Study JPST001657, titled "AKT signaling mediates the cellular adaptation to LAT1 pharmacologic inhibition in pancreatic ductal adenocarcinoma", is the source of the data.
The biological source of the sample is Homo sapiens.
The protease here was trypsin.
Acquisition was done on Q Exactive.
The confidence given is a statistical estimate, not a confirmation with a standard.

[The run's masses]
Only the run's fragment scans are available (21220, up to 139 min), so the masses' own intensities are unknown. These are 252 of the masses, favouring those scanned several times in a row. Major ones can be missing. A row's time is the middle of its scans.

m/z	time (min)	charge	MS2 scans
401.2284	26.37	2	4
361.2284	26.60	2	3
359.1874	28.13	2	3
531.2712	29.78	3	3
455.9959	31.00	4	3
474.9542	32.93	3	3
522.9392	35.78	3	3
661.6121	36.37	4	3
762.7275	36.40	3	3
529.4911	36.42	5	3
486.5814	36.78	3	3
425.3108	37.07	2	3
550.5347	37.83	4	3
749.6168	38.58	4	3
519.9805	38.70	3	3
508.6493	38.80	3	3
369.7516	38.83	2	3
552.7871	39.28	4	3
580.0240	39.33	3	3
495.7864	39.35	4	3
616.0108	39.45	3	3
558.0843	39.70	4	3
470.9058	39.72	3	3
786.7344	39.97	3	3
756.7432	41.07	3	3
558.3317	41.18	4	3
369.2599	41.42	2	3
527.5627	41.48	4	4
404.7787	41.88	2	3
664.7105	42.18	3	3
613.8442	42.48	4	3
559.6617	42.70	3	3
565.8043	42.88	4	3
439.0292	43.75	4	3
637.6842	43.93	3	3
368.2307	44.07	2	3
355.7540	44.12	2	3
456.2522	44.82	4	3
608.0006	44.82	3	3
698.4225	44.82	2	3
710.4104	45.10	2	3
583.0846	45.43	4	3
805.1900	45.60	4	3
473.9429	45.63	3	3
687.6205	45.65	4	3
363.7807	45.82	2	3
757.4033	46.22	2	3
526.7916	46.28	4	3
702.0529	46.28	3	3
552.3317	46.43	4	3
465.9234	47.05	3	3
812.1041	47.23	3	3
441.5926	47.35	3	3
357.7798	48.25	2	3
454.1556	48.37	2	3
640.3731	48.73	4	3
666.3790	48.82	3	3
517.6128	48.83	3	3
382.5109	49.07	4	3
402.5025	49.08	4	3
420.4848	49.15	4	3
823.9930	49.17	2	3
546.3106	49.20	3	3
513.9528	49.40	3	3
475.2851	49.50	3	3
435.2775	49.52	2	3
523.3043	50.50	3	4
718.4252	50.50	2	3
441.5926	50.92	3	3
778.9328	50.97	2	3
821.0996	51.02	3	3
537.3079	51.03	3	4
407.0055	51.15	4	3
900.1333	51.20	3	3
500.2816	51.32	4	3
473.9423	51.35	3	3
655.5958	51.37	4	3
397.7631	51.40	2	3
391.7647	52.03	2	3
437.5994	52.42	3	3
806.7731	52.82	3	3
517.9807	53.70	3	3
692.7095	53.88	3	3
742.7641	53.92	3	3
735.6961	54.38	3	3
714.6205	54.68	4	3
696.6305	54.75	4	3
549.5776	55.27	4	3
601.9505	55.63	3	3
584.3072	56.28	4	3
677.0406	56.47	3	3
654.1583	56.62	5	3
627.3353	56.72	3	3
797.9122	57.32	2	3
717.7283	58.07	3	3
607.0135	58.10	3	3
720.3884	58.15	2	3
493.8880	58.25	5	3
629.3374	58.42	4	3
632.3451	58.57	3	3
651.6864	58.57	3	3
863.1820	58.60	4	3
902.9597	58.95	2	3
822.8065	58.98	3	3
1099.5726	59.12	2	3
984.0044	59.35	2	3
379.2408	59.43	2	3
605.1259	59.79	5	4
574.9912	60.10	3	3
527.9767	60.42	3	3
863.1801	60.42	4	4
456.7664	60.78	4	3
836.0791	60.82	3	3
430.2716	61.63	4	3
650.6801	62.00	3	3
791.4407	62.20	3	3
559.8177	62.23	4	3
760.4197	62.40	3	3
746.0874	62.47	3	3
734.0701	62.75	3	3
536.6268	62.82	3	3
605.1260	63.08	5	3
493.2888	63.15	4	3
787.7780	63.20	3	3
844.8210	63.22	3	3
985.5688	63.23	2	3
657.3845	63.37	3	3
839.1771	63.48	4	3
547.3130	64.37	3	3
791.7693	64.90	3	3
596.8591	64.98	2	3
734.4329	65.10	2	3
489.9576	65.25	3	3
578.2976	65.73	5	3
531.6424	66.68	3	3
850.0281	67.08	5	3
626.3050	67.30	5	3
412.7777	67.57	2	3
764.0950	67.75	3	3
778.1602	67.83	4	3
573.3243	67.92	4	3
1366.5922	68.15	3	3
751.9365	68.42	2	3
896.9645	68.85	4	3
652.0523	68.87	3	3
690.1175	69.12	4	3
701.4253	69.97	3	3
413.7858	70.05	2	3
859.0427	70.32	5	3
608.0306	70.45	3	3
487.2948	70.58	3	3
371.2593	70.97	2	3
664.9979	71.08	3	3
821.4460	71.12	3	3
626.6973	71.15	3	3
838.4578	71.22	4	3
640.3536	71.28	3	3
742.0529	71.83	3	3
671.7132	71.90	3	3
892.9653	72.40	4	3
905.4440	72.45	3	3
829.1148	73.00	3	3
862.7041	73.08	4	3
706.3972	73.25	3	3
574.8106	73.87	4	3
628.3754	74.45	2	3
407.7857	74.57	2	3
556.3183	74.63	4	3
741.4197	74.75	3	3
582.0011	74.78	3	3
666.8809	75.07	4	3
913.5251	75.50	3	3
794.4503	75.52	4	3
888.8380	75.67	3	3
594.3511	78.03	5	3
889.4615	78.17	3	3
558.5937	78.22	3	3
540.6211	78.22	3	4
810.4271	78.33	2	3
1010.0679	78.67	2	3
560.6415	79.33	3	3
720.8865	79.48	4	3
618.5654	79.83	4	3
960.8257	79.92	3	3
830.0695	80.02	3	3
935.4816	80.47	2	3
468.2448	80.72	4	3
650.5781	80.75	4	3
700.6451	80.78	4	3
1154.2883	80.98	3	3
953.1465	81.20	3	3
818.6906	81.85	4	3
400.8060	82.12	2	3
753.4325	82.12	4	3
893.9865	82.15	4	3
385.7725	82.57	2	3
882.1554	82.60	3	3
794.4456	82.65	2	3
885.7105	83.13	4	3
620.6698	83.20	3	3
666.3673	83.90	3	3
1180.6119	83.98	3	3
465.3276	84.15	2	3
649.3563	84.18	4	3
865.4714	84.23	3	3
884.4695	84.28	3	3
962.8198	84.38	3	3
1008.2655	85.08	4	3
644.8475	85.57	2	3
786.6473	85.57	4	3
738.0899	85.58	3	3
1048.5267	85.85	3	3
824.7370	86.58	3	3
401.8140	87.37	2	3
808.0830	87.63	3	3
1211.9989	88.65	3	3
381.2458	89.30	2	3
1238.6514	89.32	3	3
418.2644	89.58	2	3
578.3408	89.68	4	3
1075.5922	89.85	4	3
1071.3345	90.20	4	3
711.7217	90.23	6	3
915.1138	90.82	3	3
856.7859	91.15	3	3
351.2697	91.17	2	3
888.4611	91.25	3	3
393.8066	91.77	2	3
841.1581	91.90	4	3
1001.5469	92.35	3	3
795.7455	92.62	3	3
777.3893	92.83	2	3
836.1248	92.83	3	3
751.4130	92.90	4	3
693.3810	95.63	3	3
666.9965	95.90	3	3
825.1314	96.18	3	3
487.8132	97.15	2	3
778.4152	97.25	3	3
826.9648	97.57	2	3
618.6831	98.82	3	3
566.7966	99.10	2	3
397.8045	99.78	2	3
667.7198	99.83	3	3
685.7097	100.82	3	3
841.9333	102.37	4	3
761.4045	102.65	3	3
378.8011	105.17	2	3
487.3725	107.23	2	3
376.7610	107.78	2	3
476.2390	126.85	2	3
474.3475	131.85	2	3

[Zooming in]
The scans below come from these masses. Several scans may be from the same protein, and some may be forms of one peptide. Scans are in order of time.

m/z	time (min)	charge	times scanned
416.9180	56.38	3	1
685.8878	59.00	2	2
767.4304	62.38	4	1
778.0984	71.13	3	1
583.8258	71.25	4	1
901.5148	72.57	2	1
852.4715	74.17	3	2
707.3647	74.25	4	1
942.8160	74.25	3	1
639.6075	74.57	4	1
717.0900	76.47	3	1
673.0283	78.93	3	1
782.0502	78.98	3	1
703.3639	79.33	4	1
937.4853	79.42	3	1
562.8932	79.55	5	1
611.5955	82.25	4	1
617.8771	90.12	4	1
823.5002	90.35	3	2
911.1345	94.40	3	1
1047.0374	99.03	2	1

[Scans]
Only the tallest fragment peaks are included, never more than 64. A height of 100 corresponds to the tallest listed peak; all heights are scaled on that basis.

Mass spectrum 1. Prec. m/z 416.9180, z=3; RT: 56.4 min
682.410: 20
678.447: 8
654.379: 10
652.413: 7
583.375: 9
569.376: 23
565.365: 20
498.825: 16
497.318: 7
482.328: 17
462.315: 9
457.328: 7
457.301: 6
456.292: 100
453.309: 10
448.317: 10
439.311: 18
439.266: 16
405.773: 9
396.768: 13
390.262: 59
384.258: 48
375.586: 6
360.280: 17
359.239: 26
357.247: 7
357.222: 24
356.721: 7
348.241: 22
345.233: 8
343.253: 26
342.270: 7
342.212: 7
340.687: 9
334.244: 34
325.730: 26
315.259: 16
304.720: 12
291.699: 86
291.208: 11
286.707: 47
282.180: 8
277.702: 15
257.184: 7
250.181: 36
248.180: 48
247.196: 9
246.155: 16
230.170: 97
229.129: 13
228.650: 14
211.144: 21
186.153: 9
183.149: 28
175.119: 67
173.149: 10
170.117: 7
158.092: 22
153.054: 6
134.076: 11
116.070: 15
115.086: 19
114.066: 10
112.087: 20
Candidate: (+229.16)-IRT(+79.97)LPLAR (99%)
Labelled peaks:
mz,ion
456.292,y4
230.170,cleaved tag
291.699,b3-H3PO4++
175.119,y1
384.258,precursor-H3PO4+++
250.181,b2++
183.149,LP-CO internal
359.239,y3
343.253,b1
569.376,y5
158.092,y1-NH3
348.241,b4-H3PO4++
211.144,LP internal
112.087,imm(R-NH3)
482.328,b2-NH3
315.259,a1
246.155,y2
439.266,y4-NH3
228.650,y4++
396.768,b5-H3PO4++
229.129,y2-NH3
453.309,b6-H3PO4++
340.687,b3++
282.180,PLA internal
342.212,y3-NH3
652.413,y6-H3PO4

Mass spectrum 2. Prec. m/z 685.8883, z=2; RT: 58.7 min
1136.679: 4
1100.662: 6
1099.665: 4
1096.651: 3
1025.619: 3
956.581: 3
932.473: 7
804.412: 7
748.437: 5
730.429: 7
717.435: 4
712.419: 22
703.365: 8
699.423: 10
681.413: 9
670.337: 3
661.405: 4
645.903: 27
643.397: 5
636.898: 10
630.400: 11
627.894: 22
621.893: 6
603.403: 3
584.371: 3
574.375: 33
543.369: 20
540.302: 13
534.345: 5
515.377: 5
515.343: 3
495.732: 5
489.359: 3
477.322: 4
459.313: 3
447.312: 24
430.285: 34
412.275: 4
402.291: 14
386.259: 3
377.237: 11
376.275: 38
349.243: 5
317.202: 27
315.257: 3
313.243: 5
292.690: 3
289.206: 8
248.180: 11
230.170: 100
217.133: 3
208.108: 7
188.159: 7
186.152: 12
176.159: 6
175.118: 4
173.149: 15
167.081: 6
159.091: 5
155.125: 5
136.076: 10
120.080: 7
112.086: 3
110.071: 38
Candidate: (+229.16)-SLLSS(+79.97)PTK(+229.16) (95%)
Labelled peaks:
mz,ion
230.170,cleaved tag
376.275,y1
430.285,b2
574.375,y3
317.202,b1
543.369,b3
402.291,a2
630.400,b4
699.423,b5-H3PO4
636.898,precursor-H3PO4++
289.206,a1
730.429,y5-H3PO4
643.397,y4-H3PO4
515.377,a3
412.275,b2-H2O
477.322,y2
459.313,y2-H2O

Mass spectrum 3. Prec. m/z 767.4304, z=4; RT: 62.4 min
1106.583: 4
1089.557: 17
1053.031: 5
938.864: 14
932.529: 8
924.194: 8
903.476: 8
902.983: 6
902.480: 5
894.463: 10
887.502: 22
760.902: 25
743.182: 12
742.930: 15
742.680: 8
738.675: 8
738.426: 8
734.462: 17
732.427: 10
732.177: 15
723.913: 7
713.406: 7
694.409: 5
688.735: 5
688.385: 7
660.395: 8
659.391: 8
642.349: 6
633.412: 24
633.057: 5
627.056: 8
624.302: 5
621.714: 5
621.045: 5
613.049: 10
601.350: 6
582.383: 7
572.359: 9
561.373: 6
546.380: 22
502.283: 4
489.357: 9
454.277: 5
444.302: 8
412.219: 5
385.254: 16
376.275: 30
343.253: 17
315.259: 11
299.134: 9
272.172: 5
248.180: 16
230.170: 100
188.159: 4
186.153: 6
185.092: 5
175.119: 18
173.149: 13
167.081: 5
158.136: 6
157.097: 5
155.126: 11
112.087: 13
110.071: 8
Candidate: (+229.16)-LTQSLDSDK(+229.16)PMEPVK(+229.16)RS(+79.97)PLR selected as M+2 (99%)
Labelled peaks:
mz,ion
230.170,cleaved tag
887.502,b6
175.119,y1
343.253,b1
1089.557,b8
385.254,y3
112.087,imm(R-NH3)
315.259,a1
572.359,b3
444.302,b2
660.395,b4 iso1
659.391,b4
582.383,y8-H3PO4++
723.913,b9++
902.983,b12++ iso1
454.277,y4-H3PO4
902.480,b12++

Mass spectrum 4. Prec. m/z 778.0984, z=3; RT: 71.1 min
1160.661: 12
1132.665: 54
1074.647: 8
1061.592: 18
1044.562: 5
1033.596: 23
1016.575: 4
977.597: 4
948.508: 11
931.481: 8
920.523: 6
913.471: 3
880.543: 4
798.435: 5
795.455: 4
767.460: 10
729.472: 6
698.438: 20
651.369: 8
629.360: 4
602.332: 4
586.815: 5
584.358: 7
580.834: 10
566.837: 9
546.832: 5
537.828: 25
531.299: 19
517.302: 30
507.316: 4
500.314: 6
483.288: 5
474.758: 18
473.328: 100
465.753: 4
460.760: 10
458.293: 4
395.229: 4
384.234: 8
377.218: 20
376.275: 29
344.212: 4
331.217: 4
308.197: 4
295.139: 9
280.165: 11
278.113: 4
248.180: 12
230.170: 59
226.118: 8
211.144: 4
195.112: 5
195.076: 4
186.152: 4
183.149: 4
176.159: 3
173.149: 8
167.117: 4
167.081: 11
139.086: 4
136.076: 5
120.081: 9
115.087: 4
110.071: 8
Candidate: (+229.16)-NRPYTSLVPPLS(+79.97)PQPK(+229.16) (99%)
Labelled peaks:
mz,ion
473.328,y2
230.170,cleaved tag
1132.665,a8
376.275,y1
537.828,y8-H3PO4++
1033.596,a7
698.438,y4
531.299,b7++
474.758,b6++
1061.592,b7
1160.661,b8
948.508,b6
767.460,y5-H3PO4
580.834,b8++
1074.647,y8-H3PO4
226.118,PQ internal
384.234,y5-H3PO4++
931.481,b6-NH3
584.358,y3-NH3
500.314,b2
195.112,PP internal
483.288,b2-NH3
136.076,imm(Y)
586.815,y8++
1044.562,b7-NH3
977.597,y7-H3PO4
183.149,PL-CO internal
308.197,PPL internal
211.144,PL internal
880.543,y6-H3PO4
167.117,PP-CO internal
344.212,b1
629.360,b9++
465.753,b6-H2O++

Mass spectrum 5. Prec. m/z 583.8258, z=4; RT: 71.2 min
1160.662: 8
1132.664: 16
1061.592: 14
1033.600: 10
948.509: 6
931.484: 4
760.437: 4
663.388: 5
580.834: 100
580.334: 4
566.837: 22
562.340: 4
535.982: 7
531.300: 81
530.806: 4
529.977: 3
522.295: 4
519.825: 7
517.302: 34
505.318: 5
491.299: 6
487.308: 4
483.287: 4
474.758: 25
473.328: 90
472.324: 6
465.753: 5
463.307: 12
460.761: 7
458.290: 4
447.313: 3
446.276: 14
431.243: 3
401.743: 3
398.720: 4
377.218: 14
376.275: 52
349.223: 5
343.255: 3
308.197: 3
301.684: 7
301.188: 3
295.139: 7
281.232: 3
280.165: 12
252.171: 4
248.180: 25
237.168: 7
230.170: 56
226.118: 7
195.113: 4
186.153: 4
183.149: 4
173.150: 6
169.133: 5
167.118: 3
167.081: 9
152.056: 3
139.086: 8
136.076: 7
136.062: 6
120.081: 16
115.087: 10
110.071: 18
The same neutral mass as scan 4, in a different charge state and at about the same time. Recurring here: scan 4's b6, b6++, b7, b7++, b8, b8++, y1 and y2.
Candidate: (+229.16)-NRPYTSLVPPLS(+79.97)PQPK(+229.16) (90%)
Labelled peaks:
mz,ion
580.834,b8++
473.328,y2
531.300,b7++
230.170,cleaved tag
376.275,y1
474.758,b6++
1132.664,a8
1061.592,b7
1033.600,a7
1160.662,b8
237.168,y2++
226.118,PQ internal
136.076,imm(Y)
948.509,b6
465.753,b6-H2O++
760.437,b4
522.295,b7-H2O++
580.334,b3-NH3
195.113,PP internal
483.287,b2-NH3
931.484,b6-NH3
431.243,b5++
167.118,PP-CO internal
308.197,PPL internal

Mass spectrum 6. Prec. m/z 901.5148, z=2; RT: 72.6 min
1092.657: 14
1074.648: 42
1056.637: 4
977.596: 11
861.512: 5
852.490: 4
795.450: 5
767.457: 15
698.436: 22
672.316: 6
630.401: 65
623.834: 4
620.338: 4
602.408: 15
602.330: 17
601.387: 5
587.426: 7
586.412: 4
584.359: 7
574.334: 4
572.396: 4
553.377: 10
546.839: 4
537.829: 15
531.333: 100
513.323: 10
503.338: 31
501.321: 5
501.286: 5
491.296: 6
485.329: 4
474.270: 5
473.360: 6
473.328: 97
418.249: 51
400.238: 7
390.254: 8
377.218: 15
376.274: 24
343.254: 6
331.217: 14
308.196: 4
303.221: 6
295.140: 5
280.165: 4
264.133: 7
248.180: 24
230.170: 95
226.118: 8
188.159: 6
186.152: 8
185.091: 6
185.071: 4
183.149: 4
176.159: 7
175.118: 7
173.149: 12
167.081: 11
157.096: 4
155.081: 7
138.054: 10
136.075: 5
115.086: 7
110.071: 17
Compared with scan 4, the neutral mass is about 530.26 Da lighter. Shared peaks include that scan's y1, y2 and y4. Moved by the same mass: that scan's b6 to 418.249 (b2 here), b7 to 531.333 (b3 here), b8 to 630.401 (b4 here).
Candidate: (+229.16)-TSLVPPLS(+79.97)PQPK(+229.16) (99%)
Labelled peaks:
mz,ion
531.333,b3
473.328,y2
230.170,cleaved tag
630.401,b4
418.249,b2
1074.648,y8-H3PO4
503.338,a3
376.274,y1
698.436,y4
602.408,a4
537.829,y8-H3PO4++
767.457,y5-H3PO4
331.217,b1
977.596,y7-H3PO4
513.323,b3-H2O
226.118,PQ internal
390.254,a2
584.359,y3-NH3
400.238,b2-H2O
303.221,a1
601.387,y3
308.196,PPL internal

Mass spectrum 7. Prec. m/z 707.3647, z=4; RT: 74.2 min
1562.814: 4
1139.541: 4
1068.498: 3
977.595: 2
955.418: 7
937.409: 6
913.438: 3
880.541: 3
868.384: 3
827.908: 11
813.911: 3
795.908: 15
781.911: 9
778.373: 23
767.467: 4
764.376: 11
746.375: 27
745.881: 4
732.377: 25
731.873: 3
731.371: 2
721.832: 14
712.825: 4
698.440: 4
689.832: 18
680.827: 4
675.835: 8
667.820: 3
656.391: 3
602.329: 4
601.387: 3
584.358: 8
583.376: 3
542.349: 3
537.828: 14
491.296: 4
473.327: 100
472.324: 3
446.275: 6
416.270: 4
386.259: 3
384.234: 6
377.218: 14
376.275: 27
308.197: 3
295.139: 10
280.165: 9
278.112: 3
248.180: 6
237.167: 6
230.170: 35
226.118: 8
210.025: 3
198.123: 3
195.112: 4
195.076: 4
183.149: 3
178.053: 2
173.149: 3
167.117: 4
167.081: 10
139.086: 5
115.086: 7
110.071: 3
Against scan 5, this peptide measures about 494.16 Da heavier. Shared peaks include scan 5's y1, y2 and y2++. Moved by the same mass, divided by the ion's charge: that scan's b6++ to 721.832 (b10++ here), b7++ to 778.373 (b11++ here), b8++ to 827.908 (b12++ here).
Candidate: (+229.16)-M(+15.99)ESMNRPYTSLVPPLS(+79.97)PQPK(+229.16) (70%) / (+229.16)-MESM(+15.99)NRPYTSLVPPLS(+79.97)PQPK(+229.16) (30%)
Too few site-determining ions to place the modification firmly.
Labelled peaks for the leading candidate:
mz,ion
473.327,y2
230.170,cleaved tag
376.275,y1
778.373,b11++
721.832,b10++
537.828,y8-H3PO4++
827.908,b12++
584.358,y3-NH3
226.118,PQ internal
384.234,y5-H3PO4++
237.167,y2++
698.440,y4
712.825,b10-H2O++
167.117,PP-CO internal
195.112,PP internal
198.123,PQ-CO internal
601.387,y3
583.376,y3-H2O
880.541,y6-H3PO4
308.197,PPL internal
977.595,y7-H3PO4

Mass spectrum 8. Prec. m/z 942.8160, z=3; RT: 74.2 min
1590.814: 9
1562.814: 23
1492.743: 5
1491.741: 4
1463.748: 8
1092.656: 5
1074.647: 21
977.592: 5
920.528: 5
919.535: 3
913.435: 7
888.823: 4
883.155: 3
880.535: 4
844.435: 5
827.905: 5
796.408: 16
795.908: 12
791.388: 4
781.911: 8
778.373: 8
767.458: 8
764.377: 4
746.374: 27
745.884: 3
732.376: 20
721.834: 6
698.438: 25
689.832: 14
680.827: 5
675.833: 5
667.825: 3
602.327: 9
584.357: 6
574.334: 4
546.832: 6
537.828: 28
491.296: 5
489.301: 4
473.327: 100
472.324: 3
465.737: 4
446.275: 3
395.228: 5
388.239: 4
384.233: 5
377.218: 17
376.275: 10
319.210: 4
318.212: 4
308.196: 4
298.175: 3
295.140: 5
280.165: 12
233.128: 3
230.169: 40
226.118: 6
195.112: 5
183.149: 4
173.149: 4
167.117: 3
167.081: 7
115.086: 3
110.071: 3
Compared with scan 5, this peptide measures about 494.15 Da heavier. The peaks in common include that scan's y1 and y2. Shifted by that mass, divided by the ion's charge: that scan's b6++ to 721.834 (b10++ here), b7++ to 778.373 (b11++ here), b8++ to 827.905 (b12++ here).
Candidate: (+229.16)-M(+15.99)ESMNRPYTSLVPPLS(+79.97)PQPK(+229.16) (60%) / (+229.16)-MESM(+15.99)NRPYTSLVPPLS(+79.97)PQPK(+229.16) (30%)
Too few site-determining ions to place the modification firmly.
Labelled peaks for the leading candidate:
mz,ion
473.327,y2
230.169,cleaved tag
537.828,y8-H3PO4++
698.438,y4
1074.647,y8-H3PO4
376.275,y1
1590.814,b12-CH4SO
778.373,b11++
767.458,y5-H3PO4
721.834,b10++
584.357,y3-NH3
977.592,y7-H3PO4
384.233,y5-H3PO4++
827.905,b12++
1492.743,b11-CH4SO iso1
308.196,PPL internal
880.535,y6-H3PO4
1491.741,b11-CH4SO
489.301,y7-H3PO4++

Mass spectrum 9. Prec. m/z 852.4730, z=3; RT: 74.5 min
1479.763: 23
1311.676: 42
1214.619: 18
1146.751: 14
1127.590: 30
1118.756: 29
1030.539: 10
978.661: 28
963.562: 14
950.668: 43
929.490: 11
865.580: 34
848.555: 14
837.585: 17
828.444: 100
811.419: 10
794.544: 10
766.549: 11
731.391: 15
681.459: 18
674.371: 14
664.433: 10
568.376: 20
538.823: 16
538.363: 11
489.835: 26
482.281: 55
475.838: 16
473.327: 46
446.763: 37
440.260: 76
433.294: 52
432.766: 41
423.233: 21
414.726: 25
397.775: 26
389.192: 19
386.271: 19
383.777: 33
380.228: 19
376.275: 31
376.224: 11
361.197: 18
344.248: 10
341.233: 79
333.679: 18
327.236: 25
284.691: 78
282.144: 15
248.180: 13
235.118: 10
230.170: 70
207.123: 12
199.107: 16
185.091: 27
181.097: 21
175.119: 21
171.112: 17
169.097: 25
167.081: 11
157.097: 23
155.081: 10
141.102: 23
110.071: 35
Candidate: (+229.16)-RLS(+79.97)LLALPAPSPTTPGPHPPAR (99%)
Labelled peaks:
mz,ion
828.444,y8
341.233,b4-H3PO4++
284.691,b3-H3PO4++
440.260,y4
230.170,cleaved tag
482.281,b6++
433.294,b6-H3PO4++
1311.676,y13
446.763,b5++
110.071,imm(H)
865.580,b6-H3PO4
1127.590,y11
978.661,b7-H3PO4
185.091,PS internal
489.835,b7-H3PO4++
397.775,b5-H3PO4++
169.097,PA internal
414.726,y8++
157.097,PS-CO internal
1479.763,y15
141.102,PA-CO internal
181.097,PT-H2O internal
175.119,y1
423.233,y4-NH3
568.376,b3-H3PO4
389.192,PGPH internal
386.271,b1
1214.619,y12
681.459,b4-H3PO4
333.679,b3++
171.112,PT-CO internal
199.107,PT internal
538.823,b7++
731.391,y7
282.144,PSP internal
1146.751,b9-H3PO4
963.562,b6
674.371,y6
207.123,PH-CO internal
167.081,PS-H2O internal
538.363,b8-H3PO4++
929.490,y9
811.419,y8-NH3
794.544,b5-H3PO4
155.081,PG internal
235.118,PH internal
1030.539,y10

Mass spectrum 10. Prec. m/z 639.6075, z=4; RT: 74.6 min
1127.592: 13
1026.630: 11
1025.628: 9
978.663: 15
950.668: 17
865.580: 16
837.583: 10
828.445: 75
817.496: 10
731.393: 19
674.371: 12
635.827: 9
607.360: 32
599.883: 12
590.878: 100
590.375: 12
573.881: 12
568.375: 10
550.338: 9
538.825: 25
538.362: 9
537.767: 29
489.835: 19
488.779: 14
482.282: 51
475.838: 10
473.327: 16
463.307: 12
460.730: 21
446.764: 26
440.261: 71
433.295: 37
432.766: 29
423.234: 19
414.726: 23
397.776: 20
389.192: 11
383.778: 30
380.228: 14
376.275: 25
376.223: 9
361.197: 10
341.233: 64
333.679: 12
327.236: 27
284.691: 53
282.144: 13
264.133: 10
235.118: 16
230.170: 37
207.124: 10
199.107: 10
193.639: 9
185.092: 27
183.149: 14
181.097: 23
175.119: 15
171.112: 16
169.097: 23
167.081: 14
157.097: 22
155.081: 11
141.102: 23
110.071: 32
Same neutral mass as scan 9, at another charge and at about the same time. Recurring here: that scan's b7++, y1, y4, y6, y7, y8, y8++ and y11.
Candidate: (+229.16)-RLS(+79.97)LLALPAPSPTTPGPHPPAR (99%)
Labelled peaks:
mz,ion
828.445,y8
440.261,y4
341.233,b4-H3PO4++
284.691,b3-H3PO4++
482.282,b6++
433.295,b6-H3PO4++
230.170,cleaved tag
110.071,imm(H)
185.092,PS internal
446.764,b5++
538.825,b7++
169.097,PA internal
414.726,y8++
181.097,PT-H2O internal
141.102,PA-CO internal
157.097,PS-CO internal
397.776,b5-H3PO4++
423.234,y4-NH3
489.835,b7-H3PO4++
731.393,y7
865.580,b6-H3PO4
171.112,PT-CO internal
235.118,PH internal
175.119,y1
978.663,b7-H3PO4
167.081,PS-H2O internal
282.144,PSP internal
1127.592,y11
333.679,b3++
674.371,y6
573.881,b9-H3PO4++
155.081,PG internal
389.192,PGPH internal
568.375,b3-H3PO4
264.133,PSP-H2O internal
199.107,PT internal
207.124,PH-CO internal
538.362,b8-H3PO4++
193.639,b1++

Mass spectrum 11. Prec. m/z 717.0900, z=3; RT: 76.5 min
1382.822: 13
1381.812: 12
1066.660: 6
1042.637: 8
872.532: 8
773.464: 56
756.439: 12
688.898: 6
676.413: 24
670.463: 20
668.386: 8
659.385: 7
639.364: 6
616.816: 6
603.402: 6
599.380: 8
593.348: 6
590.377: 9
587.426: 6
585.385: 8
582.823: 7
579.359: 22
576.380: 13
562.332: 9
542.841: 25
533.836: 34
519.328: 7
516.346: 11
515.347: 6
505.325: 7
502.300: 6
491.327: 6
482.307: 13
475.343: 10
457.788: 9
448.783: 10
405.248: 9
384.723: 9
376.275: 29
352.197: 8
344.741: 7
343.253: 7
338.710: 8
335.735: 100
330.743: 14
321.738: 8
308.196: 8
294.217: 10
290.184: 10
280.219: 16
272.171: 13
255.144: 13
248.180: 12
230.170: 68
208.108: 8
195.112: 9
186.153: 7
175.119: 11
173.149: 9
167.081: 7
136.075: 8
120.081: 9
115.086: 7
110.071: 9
Candidate: (+229.16)-K(+229.16)T(+79.97)PELGIVPPPPIPR (99%)
Labelled peaks:
mz,ion
335.735,b2-H3PO4++
230.170,cleaved tag
773.464,y7
533.836,b6-H3PO4++
676.413,y6
579.359,y5
670.463,b2-H3PO4
272.171,y2
482.307,y4
255.144,y2-NH3
1382.822,y13 iso1
1381.812,y13
756.439,y7-NH3
175.119,y1
448.783,b4-H3PO4++
290.184,y5++
294.217,b1++
562.332,y5-NH3
195.112,PP internal
384.723,b2++
405.248,PPPI internal
590.377,b7-H3PO4++
338.710,y6++
1042.637,y10
872.532,y8
308.196,PPI internal
659.385,y6-NH3
582.823,b6++
505.325,b5-H3PO4++
502.300,PPPPI internal
639.364,b7++
688.898,b8++
587.426,b1
1066.660,b6-H3PO4

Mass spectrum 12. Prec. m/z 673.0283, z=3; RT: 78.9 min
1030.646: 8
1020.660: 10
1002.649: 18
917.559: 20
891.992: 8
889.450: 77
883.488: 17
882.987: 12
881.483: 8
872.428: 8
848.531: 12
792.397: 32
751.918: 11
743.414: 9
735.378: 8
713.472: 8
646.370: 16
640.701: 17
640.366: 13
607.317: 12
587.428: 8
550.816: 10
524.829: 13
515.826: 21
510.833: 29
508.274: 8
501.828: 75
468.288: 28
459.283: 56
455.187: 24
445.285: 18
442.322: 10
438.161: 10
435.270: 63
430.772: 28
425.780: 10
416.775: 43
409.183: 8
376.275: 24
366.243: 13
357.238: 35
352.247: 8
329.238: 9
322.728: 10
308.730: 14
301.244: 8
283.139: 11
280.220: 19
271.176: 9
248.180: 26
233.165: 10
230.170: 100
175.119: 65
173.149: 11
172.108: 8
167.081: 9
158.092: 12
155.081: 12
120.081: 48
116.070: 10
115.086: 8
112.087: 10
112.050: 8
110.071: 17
Candidate: (+229.16)-K(+229.16)GS(+79.97)FGLPGQGDFLR (99%)
Labelled peaks:
mz,ion
230.170,cleaved tag
889.450,y8
175.119,y1
435.270,y3
459.283,b5-H3PO4++
120.081,imm(F)
357.238,b3-H3PO4++
792.397,y7
430.772,b4-H3PO4++
455.187,PGQGD internal
515.826,b6-H3PO4++
917.559,b5-H3PO4
640.701,precursor-H3PO4+++ iso1
640.366,precursor-H3PO4+++
607.317,y5
155.081,PG internal
158.092,y1-NH3
283.139,PGQ internal
112.087,imm(R-NH3)
322.728,b2++
271.176,y2-NH3
735.378,y6
1030.646,b6-H3PO4
508.274,b5++
713.472,b3-H3PO4
587.428,b1
872.428,y8-NH3

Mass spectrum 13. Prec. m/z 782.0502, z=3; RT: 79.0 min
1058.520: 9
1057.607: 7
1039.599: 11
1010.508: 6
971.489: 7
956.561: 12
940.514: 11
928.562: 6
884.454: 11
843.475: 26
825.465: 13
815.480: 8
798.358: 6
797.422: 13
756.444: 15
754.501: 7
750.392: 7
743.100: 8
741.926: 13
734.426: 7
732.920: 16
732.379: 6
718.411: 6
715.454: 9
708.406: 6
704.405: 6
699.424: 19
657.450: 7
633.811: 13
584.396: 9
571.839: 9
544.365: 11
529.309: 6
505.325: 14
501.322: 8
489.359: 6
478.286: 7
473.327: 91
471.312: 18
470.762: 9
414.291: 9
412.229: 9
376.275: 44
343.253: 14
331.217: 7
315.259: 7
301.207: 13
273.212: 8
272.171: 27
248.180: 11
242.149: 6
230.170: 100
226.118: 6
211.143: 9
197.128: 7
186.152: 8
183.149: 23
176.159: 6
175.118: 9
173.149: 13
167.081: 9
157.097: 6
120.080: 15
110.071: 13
Candidate: (+229.16)-LQLDGSLTMSSSGSLQAS(+79.97)PR (95%)
Labelled peaks:
mz,ion
230.170,cleaved tag
272.171,y2
843.475,b6
699.424,b4
471.312,b2
756.444,b5
343.253,b1
825.465,b6-H2O
797.422,y8-H3PO4
956.561,b7
884.454,y9-H3PO4
1039.599,b8-H2O
175.118,y1
1058.520,y11-H3PO4
412.229,y4-H3PO4
584.396,b3
815.480,a6
315.259,a1
1057.607,b8
971.489,y10-H3PO4
928.562,a7

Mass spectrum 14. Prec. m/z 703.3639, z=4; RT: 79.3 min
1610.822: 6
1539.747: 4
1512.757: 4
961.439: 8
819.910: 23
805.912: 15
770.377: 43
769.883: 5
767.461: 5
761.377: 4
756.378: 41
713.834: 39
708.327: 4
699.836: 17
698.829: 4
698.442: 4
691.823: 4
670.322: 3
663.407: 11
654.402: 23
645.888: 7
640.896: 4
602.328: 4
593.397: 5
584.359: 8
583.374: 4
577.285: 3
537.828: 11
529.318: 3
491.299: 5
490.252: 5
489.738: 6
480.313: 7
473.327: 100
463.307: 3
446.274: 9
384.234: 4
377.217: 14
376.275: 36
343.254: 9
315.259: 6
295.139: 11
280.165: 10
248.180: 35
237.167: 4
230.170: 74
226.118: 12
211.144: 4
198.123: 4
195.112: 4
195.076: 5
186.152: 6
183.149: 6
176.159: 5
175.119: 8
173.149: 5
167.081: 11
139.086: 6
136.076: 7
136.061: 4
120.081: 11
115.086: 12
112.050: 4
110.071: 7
Compared with scan 5, this peptide measures about 478.15 Da heavier. Shared peaks include scan 5's y1, y2 and y2++. Moved by the same mass, divided by the ion's charge: that scan's b5++ to 670.322 (b9++ here), b6++ to 713.834 (b10++ here), b7 to 1539.747 (b11 here), b7++ to 770.377 (b11++ here), b8++ to 819.910 (b12++ here).
Candidate: (+229.16)-MESMNRPYTSLVPPLS(+79.97)PQPK(+229.16) (99%)
Labelled peaks:
mz,ion
473.327,y2
230.170,cleaved tag
770.377,b11++
713.834,b10++
376.275,y1
819.910,b12++
226.118,PQ internal
537.828,y8-H3PO4++
961.439,b6-NH3
584.359,y3-NH3
136.076,imm(Y)
489.738,b6++
183.149,PL-CO internal
490.252,b2
767.461,y5-H3PO4
384.234,y5-H3PO4++
761.377,b11-H2O++
195.112,PP internal
211.144,PL internal
708.327,b4
237.167,y2++
698.442,y4
1539.747,b11
583.374,y3-H2O
198.123,PQ-CO internal
670.322,b9++
577.285,b3

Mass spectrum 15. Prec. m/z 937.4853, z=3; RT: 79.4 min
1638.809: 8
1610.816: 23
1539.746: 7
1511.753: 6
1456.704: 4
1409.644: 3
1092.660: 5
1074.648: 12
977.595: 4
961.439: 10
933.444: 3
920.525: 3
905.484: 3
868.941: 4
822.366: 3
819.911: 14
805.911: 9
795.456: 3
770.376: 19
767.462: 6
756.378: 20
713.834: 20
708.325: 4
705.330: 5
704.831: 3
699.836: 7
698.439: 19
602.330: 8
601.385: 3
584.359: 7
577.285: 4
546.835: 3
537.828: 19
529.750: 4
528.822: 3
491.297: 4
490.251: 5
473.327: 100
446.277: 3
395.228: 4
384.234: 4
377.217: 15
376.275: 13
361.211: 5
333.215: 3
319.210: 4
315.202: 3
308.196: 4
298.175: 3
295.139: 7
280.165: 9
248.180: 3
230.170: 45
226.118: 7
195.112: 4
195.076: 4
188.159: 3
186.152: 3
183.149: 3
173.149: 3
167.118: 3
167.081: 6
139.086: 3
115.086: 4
The same neutral mass as scan 14, at another charge and at about the same time. Shared peaks include scan 14's b4, b10++, b11, b11++, b12++, y1, y2 and y4.
Candidate: (+229.16)-MESMNRPYTSLVPPLS(+79.97)PQPK(+229.16) (99%)
Labelled peaks:
mz,ion
473.327,y2
230.170,cleaved tag
1610.816,a12
713.834,b10++
770.376,b11++
537.828,y8-H3PO4++
698.439,y4
819.911,b12++
376.275,y1
1074.648,y8-H3PO4
961.439,b6-NH3
1638.809,b12
226.118,PQ internal
584.359,y3-NH3
1539.746,b11
767.462,y5-H3PO4
1511.753,a11
361.211,b1
490.251,b2
705.330,b10-H2O++ iso1
977.595,y7-H3PO4
308.196,PPL internal
708.325,b4
529.750,b7-NH3++
195.112,PP internal
384.234,y5-H3PO4++
577.285,b3
822.366,b5
704.831,b10-H2O++
333.215,a1
601.385,y3
167.118,PP-CO internal
1409.644,b10-NH3

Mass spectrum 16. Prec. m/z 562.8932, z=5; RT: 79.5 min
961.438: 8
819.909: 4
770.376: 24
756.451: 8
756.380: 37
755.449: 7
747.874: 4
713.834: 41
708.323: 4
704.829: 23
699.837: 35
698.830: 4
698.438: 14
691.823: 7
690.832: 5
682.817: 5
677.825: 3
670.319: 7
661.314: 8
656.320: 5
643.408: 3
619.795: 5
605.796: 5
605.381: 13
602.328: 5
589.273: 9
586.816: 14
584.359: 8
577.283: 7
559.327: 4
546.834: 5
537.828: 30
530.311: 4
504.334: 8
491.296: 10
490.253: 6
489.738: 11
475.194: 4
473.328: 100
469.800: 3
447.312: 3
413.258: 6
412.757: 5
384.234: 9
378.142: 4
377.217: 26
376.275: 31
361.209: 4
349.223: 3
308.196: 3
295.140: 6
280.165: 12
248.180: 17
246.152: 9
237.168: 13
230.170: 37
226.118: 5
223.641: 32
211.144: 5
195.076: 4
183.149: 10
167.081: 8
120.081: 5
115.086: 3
Same neutral mass as scan 14, at another charge and at about the same time. Shared peaks include scan 14's b9++, b10++, b11++, b12++, y1, y2, y2++ and y4.
Candidate: (+229.16)-MESMNRPYTSLVPPLS(+79.97)PQPK(+229.16) (99%)
Labelled peaks:
mz,ion
473.328,y2
713.834,b10++
230.170,cleaved tag
376.275,y1
537.828,y8-H3PO4++
770.376,b11++
704.829,b10-H2O++
698.438,y4
586.816,y8++
237.168,y2++
489.738,b6++
183.149,PL-CO internal
384.234,y5-H3PO4++
961.438,b6-NH3
584.359,y3-NH3
661.314,b9-H2O++
577.283,b3
670.319,b9++
490.253,b2
211.144,PL internal
226.118,PQ internal
619.795,b8++
361.209,b1
475.194,PPLS(+79.97) internal
819.909,b12++
708.323,b4
378.142,PLS(+79.97) internal
308.196,PPL internal

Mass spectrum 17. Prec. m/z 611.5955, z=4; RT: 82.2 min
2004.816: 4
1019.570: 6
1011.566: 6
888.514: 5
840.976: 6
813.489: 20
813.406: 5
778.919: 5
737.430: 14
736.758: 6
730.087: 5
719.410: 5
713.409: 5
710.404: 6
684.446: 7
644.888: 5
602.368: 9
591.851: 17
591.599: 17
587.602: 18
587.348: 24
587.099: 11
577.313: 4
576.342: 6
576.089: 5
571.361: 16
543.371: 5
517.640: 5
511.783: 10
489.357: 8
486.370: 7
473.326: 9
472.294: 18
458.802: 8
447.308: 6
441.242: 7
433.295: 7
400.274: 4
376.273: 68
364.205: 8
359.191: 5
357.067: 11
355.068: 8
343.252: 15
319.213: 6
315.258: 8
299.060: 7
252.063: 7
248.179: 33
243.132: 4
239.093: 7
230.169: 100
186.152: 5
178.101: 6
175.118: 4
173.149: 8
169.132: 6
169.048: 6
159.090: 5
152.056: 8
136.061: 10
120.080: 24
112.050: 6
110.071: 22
Candidate: (+229.16)-IEVIEIMTDRGS(+79.97)GK(+229.16)K(+229.16) (80%) / (+229.16)-IEVIEIMT(+79.97)DRGSGK(+229.16)K(+229.16) (20%)
Too few site-determining ions to place the modification firmly.
Labelled peaks for the leading candidate:
mz,ion
230.169,cleaved tag
376.273,y1
587.348,precursor-H3PO4++++ iso1
813.489,b5
472.294,b2
587.602,precursor-H3PO4++++ iso2
571.361,b3
343.252,b1
587.099,precursor-H3PO4++++
315.258,a1
458.802,y5-H3PO4++
684.446,b4
710.404,y9-H3PO4++
644.888,y8-H3PO4++
543.371,a3

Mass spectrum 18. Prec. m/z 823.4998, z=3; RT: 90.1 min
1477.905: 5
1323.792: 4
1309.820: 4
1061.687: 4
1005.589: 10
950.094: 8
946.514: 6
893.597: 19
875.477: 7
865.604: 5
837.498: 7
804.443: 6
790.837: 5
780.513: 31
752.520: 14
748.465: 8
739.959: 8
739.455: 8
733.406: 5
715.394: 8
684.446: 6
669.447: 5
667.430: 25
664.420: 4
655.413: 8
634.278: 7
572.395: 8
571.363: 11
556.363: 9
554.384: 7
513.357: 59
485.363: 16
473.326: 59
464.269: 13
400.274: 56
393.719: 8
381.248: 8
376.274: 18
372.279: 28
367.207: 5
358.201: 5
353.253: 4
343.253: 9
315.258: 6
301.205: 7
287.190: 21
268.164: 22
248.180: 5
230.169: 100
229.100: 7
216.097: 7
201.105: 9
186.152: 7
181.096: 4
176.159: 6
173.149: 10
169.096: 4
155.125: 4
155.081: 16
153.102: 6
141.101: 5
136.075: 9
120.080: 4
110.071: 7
Candidate: (+229.16)-GLLPGLLPAPADK(+229.16)LT(+79.97)PK(+229.16) (99%)
Labelled peaks:
mz,ion
230.169,cleaved tag
473.326,y2
513.357,b3
400.274,b2
780.513,b6
372.279,a2
667.430,b5
268.164,LPG internal
287.190,b1
893.597,b7
376.274,y1
485.363,a3
155.081,PG internal
752.520,a6
571.363,y6-H3PO4++
556.363,y3-H3PO4
655.413,y8-H3PO4++
739.959,y10-H3PO4++ iso1
381.248,LLPG internal
739.455,y10-H3PO4++
1477.905,y10-H3PO4
790.837,precursor-H3PO4+++
669.447,y4-H3PO4
141.101,PA-CO internal
865.604,a7
1309.820,y8-H3PO4
1061.687,b9
169.096,PA internal

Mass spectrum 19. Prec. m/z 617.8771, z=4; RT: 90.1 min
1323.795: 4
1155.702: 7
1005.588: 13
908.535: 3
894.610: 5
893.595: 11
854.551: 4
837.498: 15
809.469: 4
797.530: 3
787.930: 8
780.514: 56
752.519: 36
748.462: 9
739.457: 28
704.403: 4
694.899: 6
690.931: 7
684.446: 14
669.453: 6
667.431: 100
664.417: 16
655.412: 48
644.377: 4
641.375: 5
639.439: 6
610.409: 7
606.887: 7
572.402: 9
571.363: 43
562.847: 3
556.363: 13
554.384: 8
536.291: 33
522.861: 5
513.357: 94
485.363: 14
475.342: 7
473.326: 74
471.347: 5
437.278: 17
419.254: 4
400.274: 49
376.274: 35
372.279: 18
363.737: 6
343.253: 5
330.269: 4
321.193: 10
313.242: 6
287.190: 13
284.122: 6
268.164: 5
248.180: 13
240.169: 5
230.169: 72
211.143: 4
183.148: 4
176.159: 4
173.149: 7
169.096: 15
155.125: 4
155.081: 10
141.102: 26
Same neutral mass as scan 18, at another charge and at about the same time. Recurring here: that scan's b1, b2, b3, b5, b6, b7, y1 and y2.
Candidate: (+229.16)-GLLPGLLPAPADK(+229.16)LT(+79.97)PK(+229.16) (99%)
Labelled peaks:
mz,ion
667.431,b5
513.357,b3
473.326,y2
230.169,cleaved tag
780.514,b6
400.274,b2
655.412,y8-H3PO4++
571.363,y6-H3PO4++
752.519,a6
376.274,y1
739.457,y10-H3PO4++
141.102,PA-CO internal
372.279,a2
169.096,PA internal
485.363,a3
287.190,b1
556.363,y3-H3PO4
893.595,b7
155.081,PG internal
690.931,y9-H3PO4++
606.887,y7-H3PO4++
610.409,b4
284.122,PAD internal
639.439,a5
669.453,y4-H3PO4
471.347,K(+229.16)L internal
268.164,LPG internal
641.375,PADK(+229.16) internal
809.469,PAPADK(+229.16) internal
183.148,LP-CO internal
211.143,LP internal
704.403,y8++
562.847,y5++

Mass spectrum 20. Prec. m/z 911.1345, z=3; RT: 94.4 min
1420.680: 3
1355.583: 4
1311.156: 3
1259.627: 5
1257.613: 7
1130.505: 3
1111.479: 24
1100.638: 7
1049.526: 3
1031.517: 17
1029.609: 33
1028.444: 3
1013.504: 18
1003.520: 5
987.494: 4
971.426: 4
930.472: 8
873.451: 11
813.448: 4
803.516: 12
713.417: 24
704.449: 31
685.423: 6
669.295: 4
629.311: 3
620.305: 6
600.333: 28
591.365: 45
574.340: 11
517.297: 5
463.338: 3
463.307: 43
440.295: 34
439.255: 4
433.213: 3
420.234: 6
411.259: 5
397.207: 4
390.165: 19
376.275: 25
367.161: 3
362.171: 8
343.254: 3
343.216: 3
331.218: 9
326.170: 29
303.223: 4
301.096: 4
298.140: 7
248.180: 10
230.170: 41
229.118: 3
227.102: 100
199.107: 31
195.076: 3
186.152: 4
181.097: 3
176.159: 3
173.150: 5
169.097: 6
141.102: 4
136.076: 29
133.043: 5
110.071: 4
Candidate: (+229.16)-TWT(+79.97)LC(+57.02)GTPEYLAPEVIQSK(+229.16) (99%)
Labelled peaks:
mz,ion
227.102,PE internal
591.365,y3
463.307,y2
230.170,cleaved tag
1029.609,y7
199.107,TP internal
704.449,y4
326.170,PEV internal
136.076,imm(Y)
600.333,b3-H3PO4
376.275,y1
713.417,b4-H3PO4
1111.479,b7-H2O
390.165,PEY internal
1031.517,b7-H3PO4
803.516,y5
873.451,b5-H3PO4
574.340,y3-NH3
331.218,b1
930.472,b6-H3PO4
1257.613,b9-H3PO4
298.140,APE internal
1100.638,y8
169.097,AP internal
133.043,imm(C(cam))
517.297,b2
971.426,b5
303.223,a1
1355.583,b9
397.207,APEV internal
439.255,PEVI internal
141.102,AP-CO internal
181.097,TP-H2O internal
1420.680,b10-H3PO4
1028.444,b6
229.118,EV internal

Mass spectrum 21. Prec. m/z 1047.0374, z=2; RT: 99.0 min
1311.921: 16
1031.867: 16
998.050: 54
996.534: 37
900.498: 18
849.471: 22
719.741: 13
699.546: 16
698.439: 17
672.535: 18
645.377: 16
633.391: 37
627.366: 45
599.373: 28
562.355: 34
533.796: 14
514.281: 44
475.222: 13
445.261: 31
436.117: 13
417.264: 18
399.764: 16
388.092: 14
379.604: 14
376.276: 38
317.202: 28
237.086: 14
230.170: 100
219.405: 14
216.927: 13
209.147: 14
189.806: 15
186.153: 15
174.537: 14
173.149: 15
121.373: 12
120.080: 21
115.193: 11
Candidate: (+229.16)-SQS(+79.97)IVSSVFSEAWK(+229.16) (55%) / (+229.16)-SQSIVS(+79.97)SVFSEAWK(+229.16) (35%) / (+229.16)-SQSIVSS(+79.97)VFSEAWK(+229.16) (10%)
Too few site-determining ions to place the modification firmly.
Labelled peaks for the leading candidate:
mz,ion
230.170,cleaved tag
998.050,precursor-H3PO4++
627.366,b4-H3PO4
514.281,b3-H3PO4
376.276,y1
633.391,y3
996.534,y6
562.355,y2
445.261,b2
317.202,b1
849.471,y5
120.080,imm(F)
417.264,a2
900.498,b7-H3PO4

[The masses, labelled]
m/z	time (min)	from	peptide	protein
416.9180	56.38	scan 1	(+229.16)-IRT(+79.97)LPLAR	DENND1A
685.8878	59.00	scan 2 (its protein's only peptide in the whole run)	(+229.16)-SLLSS(+79.97)PTK(+229.16)	AKAP1 (rests on one peptide)
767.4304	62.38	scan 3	(+229.16)-LTQSLDSDK(+229.16)PMEPVK(+229.16)RS(+79.97)PLR selected as M+2	RAPH1
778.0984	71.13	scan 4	(+229.16)-NRPYTSLVPPLS(+79.97)PQPK(+229.16)	RAPH1
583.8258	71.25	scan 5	(+229.16)-NRPYTSLVPPLS(+79.97)PQPK(+229.16)	RAPH1
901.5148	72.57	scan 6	(+229.16)-TSLVPPLS(+79.97)PQPK(+229.16)	RAPH1
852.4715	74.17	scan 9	(+229.16)-RLS(+79.97)LLALPAPSPTTPGPHPPAR	PITPNM2
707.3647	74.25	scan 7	(+229.16)-M(+15.99)ESMNRPYTSLVPPLS(+79.97)PQPK(+229.16) (site uncertain)	RAPH1
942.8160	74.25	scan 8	(+229.16)-M(+15.99)ESMNRPYTSLVPPLS(+79.97)PQPK(+229.16) (site uncertain)	RAPH1
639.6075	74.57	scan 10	(+229.16)-RLS(+79.97)LLALPAPSPTTPGPHPPAR	PITPNM2
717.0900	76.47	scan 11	(+229.16)-K(+229.16)T(+79.97)PELGIVPPPPIPR	DENND1A
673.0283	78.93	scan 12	(+229.16)-K(+229.16)GS(+79.97)FGLPGQGDFLR	PITPNM2
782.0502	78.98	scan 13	(+229.16)-LQLDGSLTMSSSGSLQAS(+79.97)PR	EDC4
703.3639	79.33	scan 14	(+229.16)-MESMNRPYTSLVPPLS(+79.97)PQPK(+229.16)	RAPH1
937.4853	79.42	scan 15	(+229.16)-MESMNRPYTSLVPPLS(+79.97)PQPK(+229.16)	RAPH1
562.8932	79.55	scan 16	(+229.16)-MESMNRPYTSLVPPLS(+79.97)PQPK(+229.16)	RAPH1
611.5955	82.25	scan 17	(+229.16)-IEVIEIMTDRGS(+79.97)GK(+229.16)K(+229.16) (site uncertain)	HNRNPA1 (or a close relative)
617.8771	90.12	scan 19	(+229.16)-GLLPGLLPAPADK(+229.16)LT(+79.97)PK(+229.16)	EDC4
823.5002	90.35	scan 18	(+229.16)-GLLPGLLPAPADK(+229.16)LT(+79.97)PK(+229.16)	EDC4
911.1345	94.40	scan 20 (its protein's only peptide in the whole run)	(+229.16)-TWT(+79.97)LC(+57.02)GTPEYLAPEVIQSK(+229.16)	PRKX (or a close relative) (rests on one peptide)
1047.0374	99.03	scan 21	(+229.16)-SQS(+79.97)IVSSVFSEAWK(+229.16) (site uncertain)	RAPH1

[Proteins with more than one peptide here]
- Scans 1 and 11: 2 peptides of DENN domain-containing protein 1A (DENND1A, Q8TEH3). These scans cover residues 706-720 and 921-928 of its 1009 residues.
- Scans 3, 4, 5, 6, 7, 8, 14, 15, 16 and 21: 5 peptides of Ras-associated and pleckstrin homology domains-containing protein 1 (RAPH1, Q70E73). These scans cover residues 38-57, 569-582 and 595-614 of its 1250 residues.
- Scans 9, 10 and 12: 2 peptides of Membrane-associated phosphatidylinositol transfer protein 2 (PITPNM2, Q9BZ72). These scans cover residues 870-891 and 1275-1288 of its 1349 residues.
- Scans 13, 18 and 19: 2 peptides of Enhancer of mRNA-decapping protein 4 (EDC4, Q6P2E9). These scans cover residues 659-695 of its 1401 residues.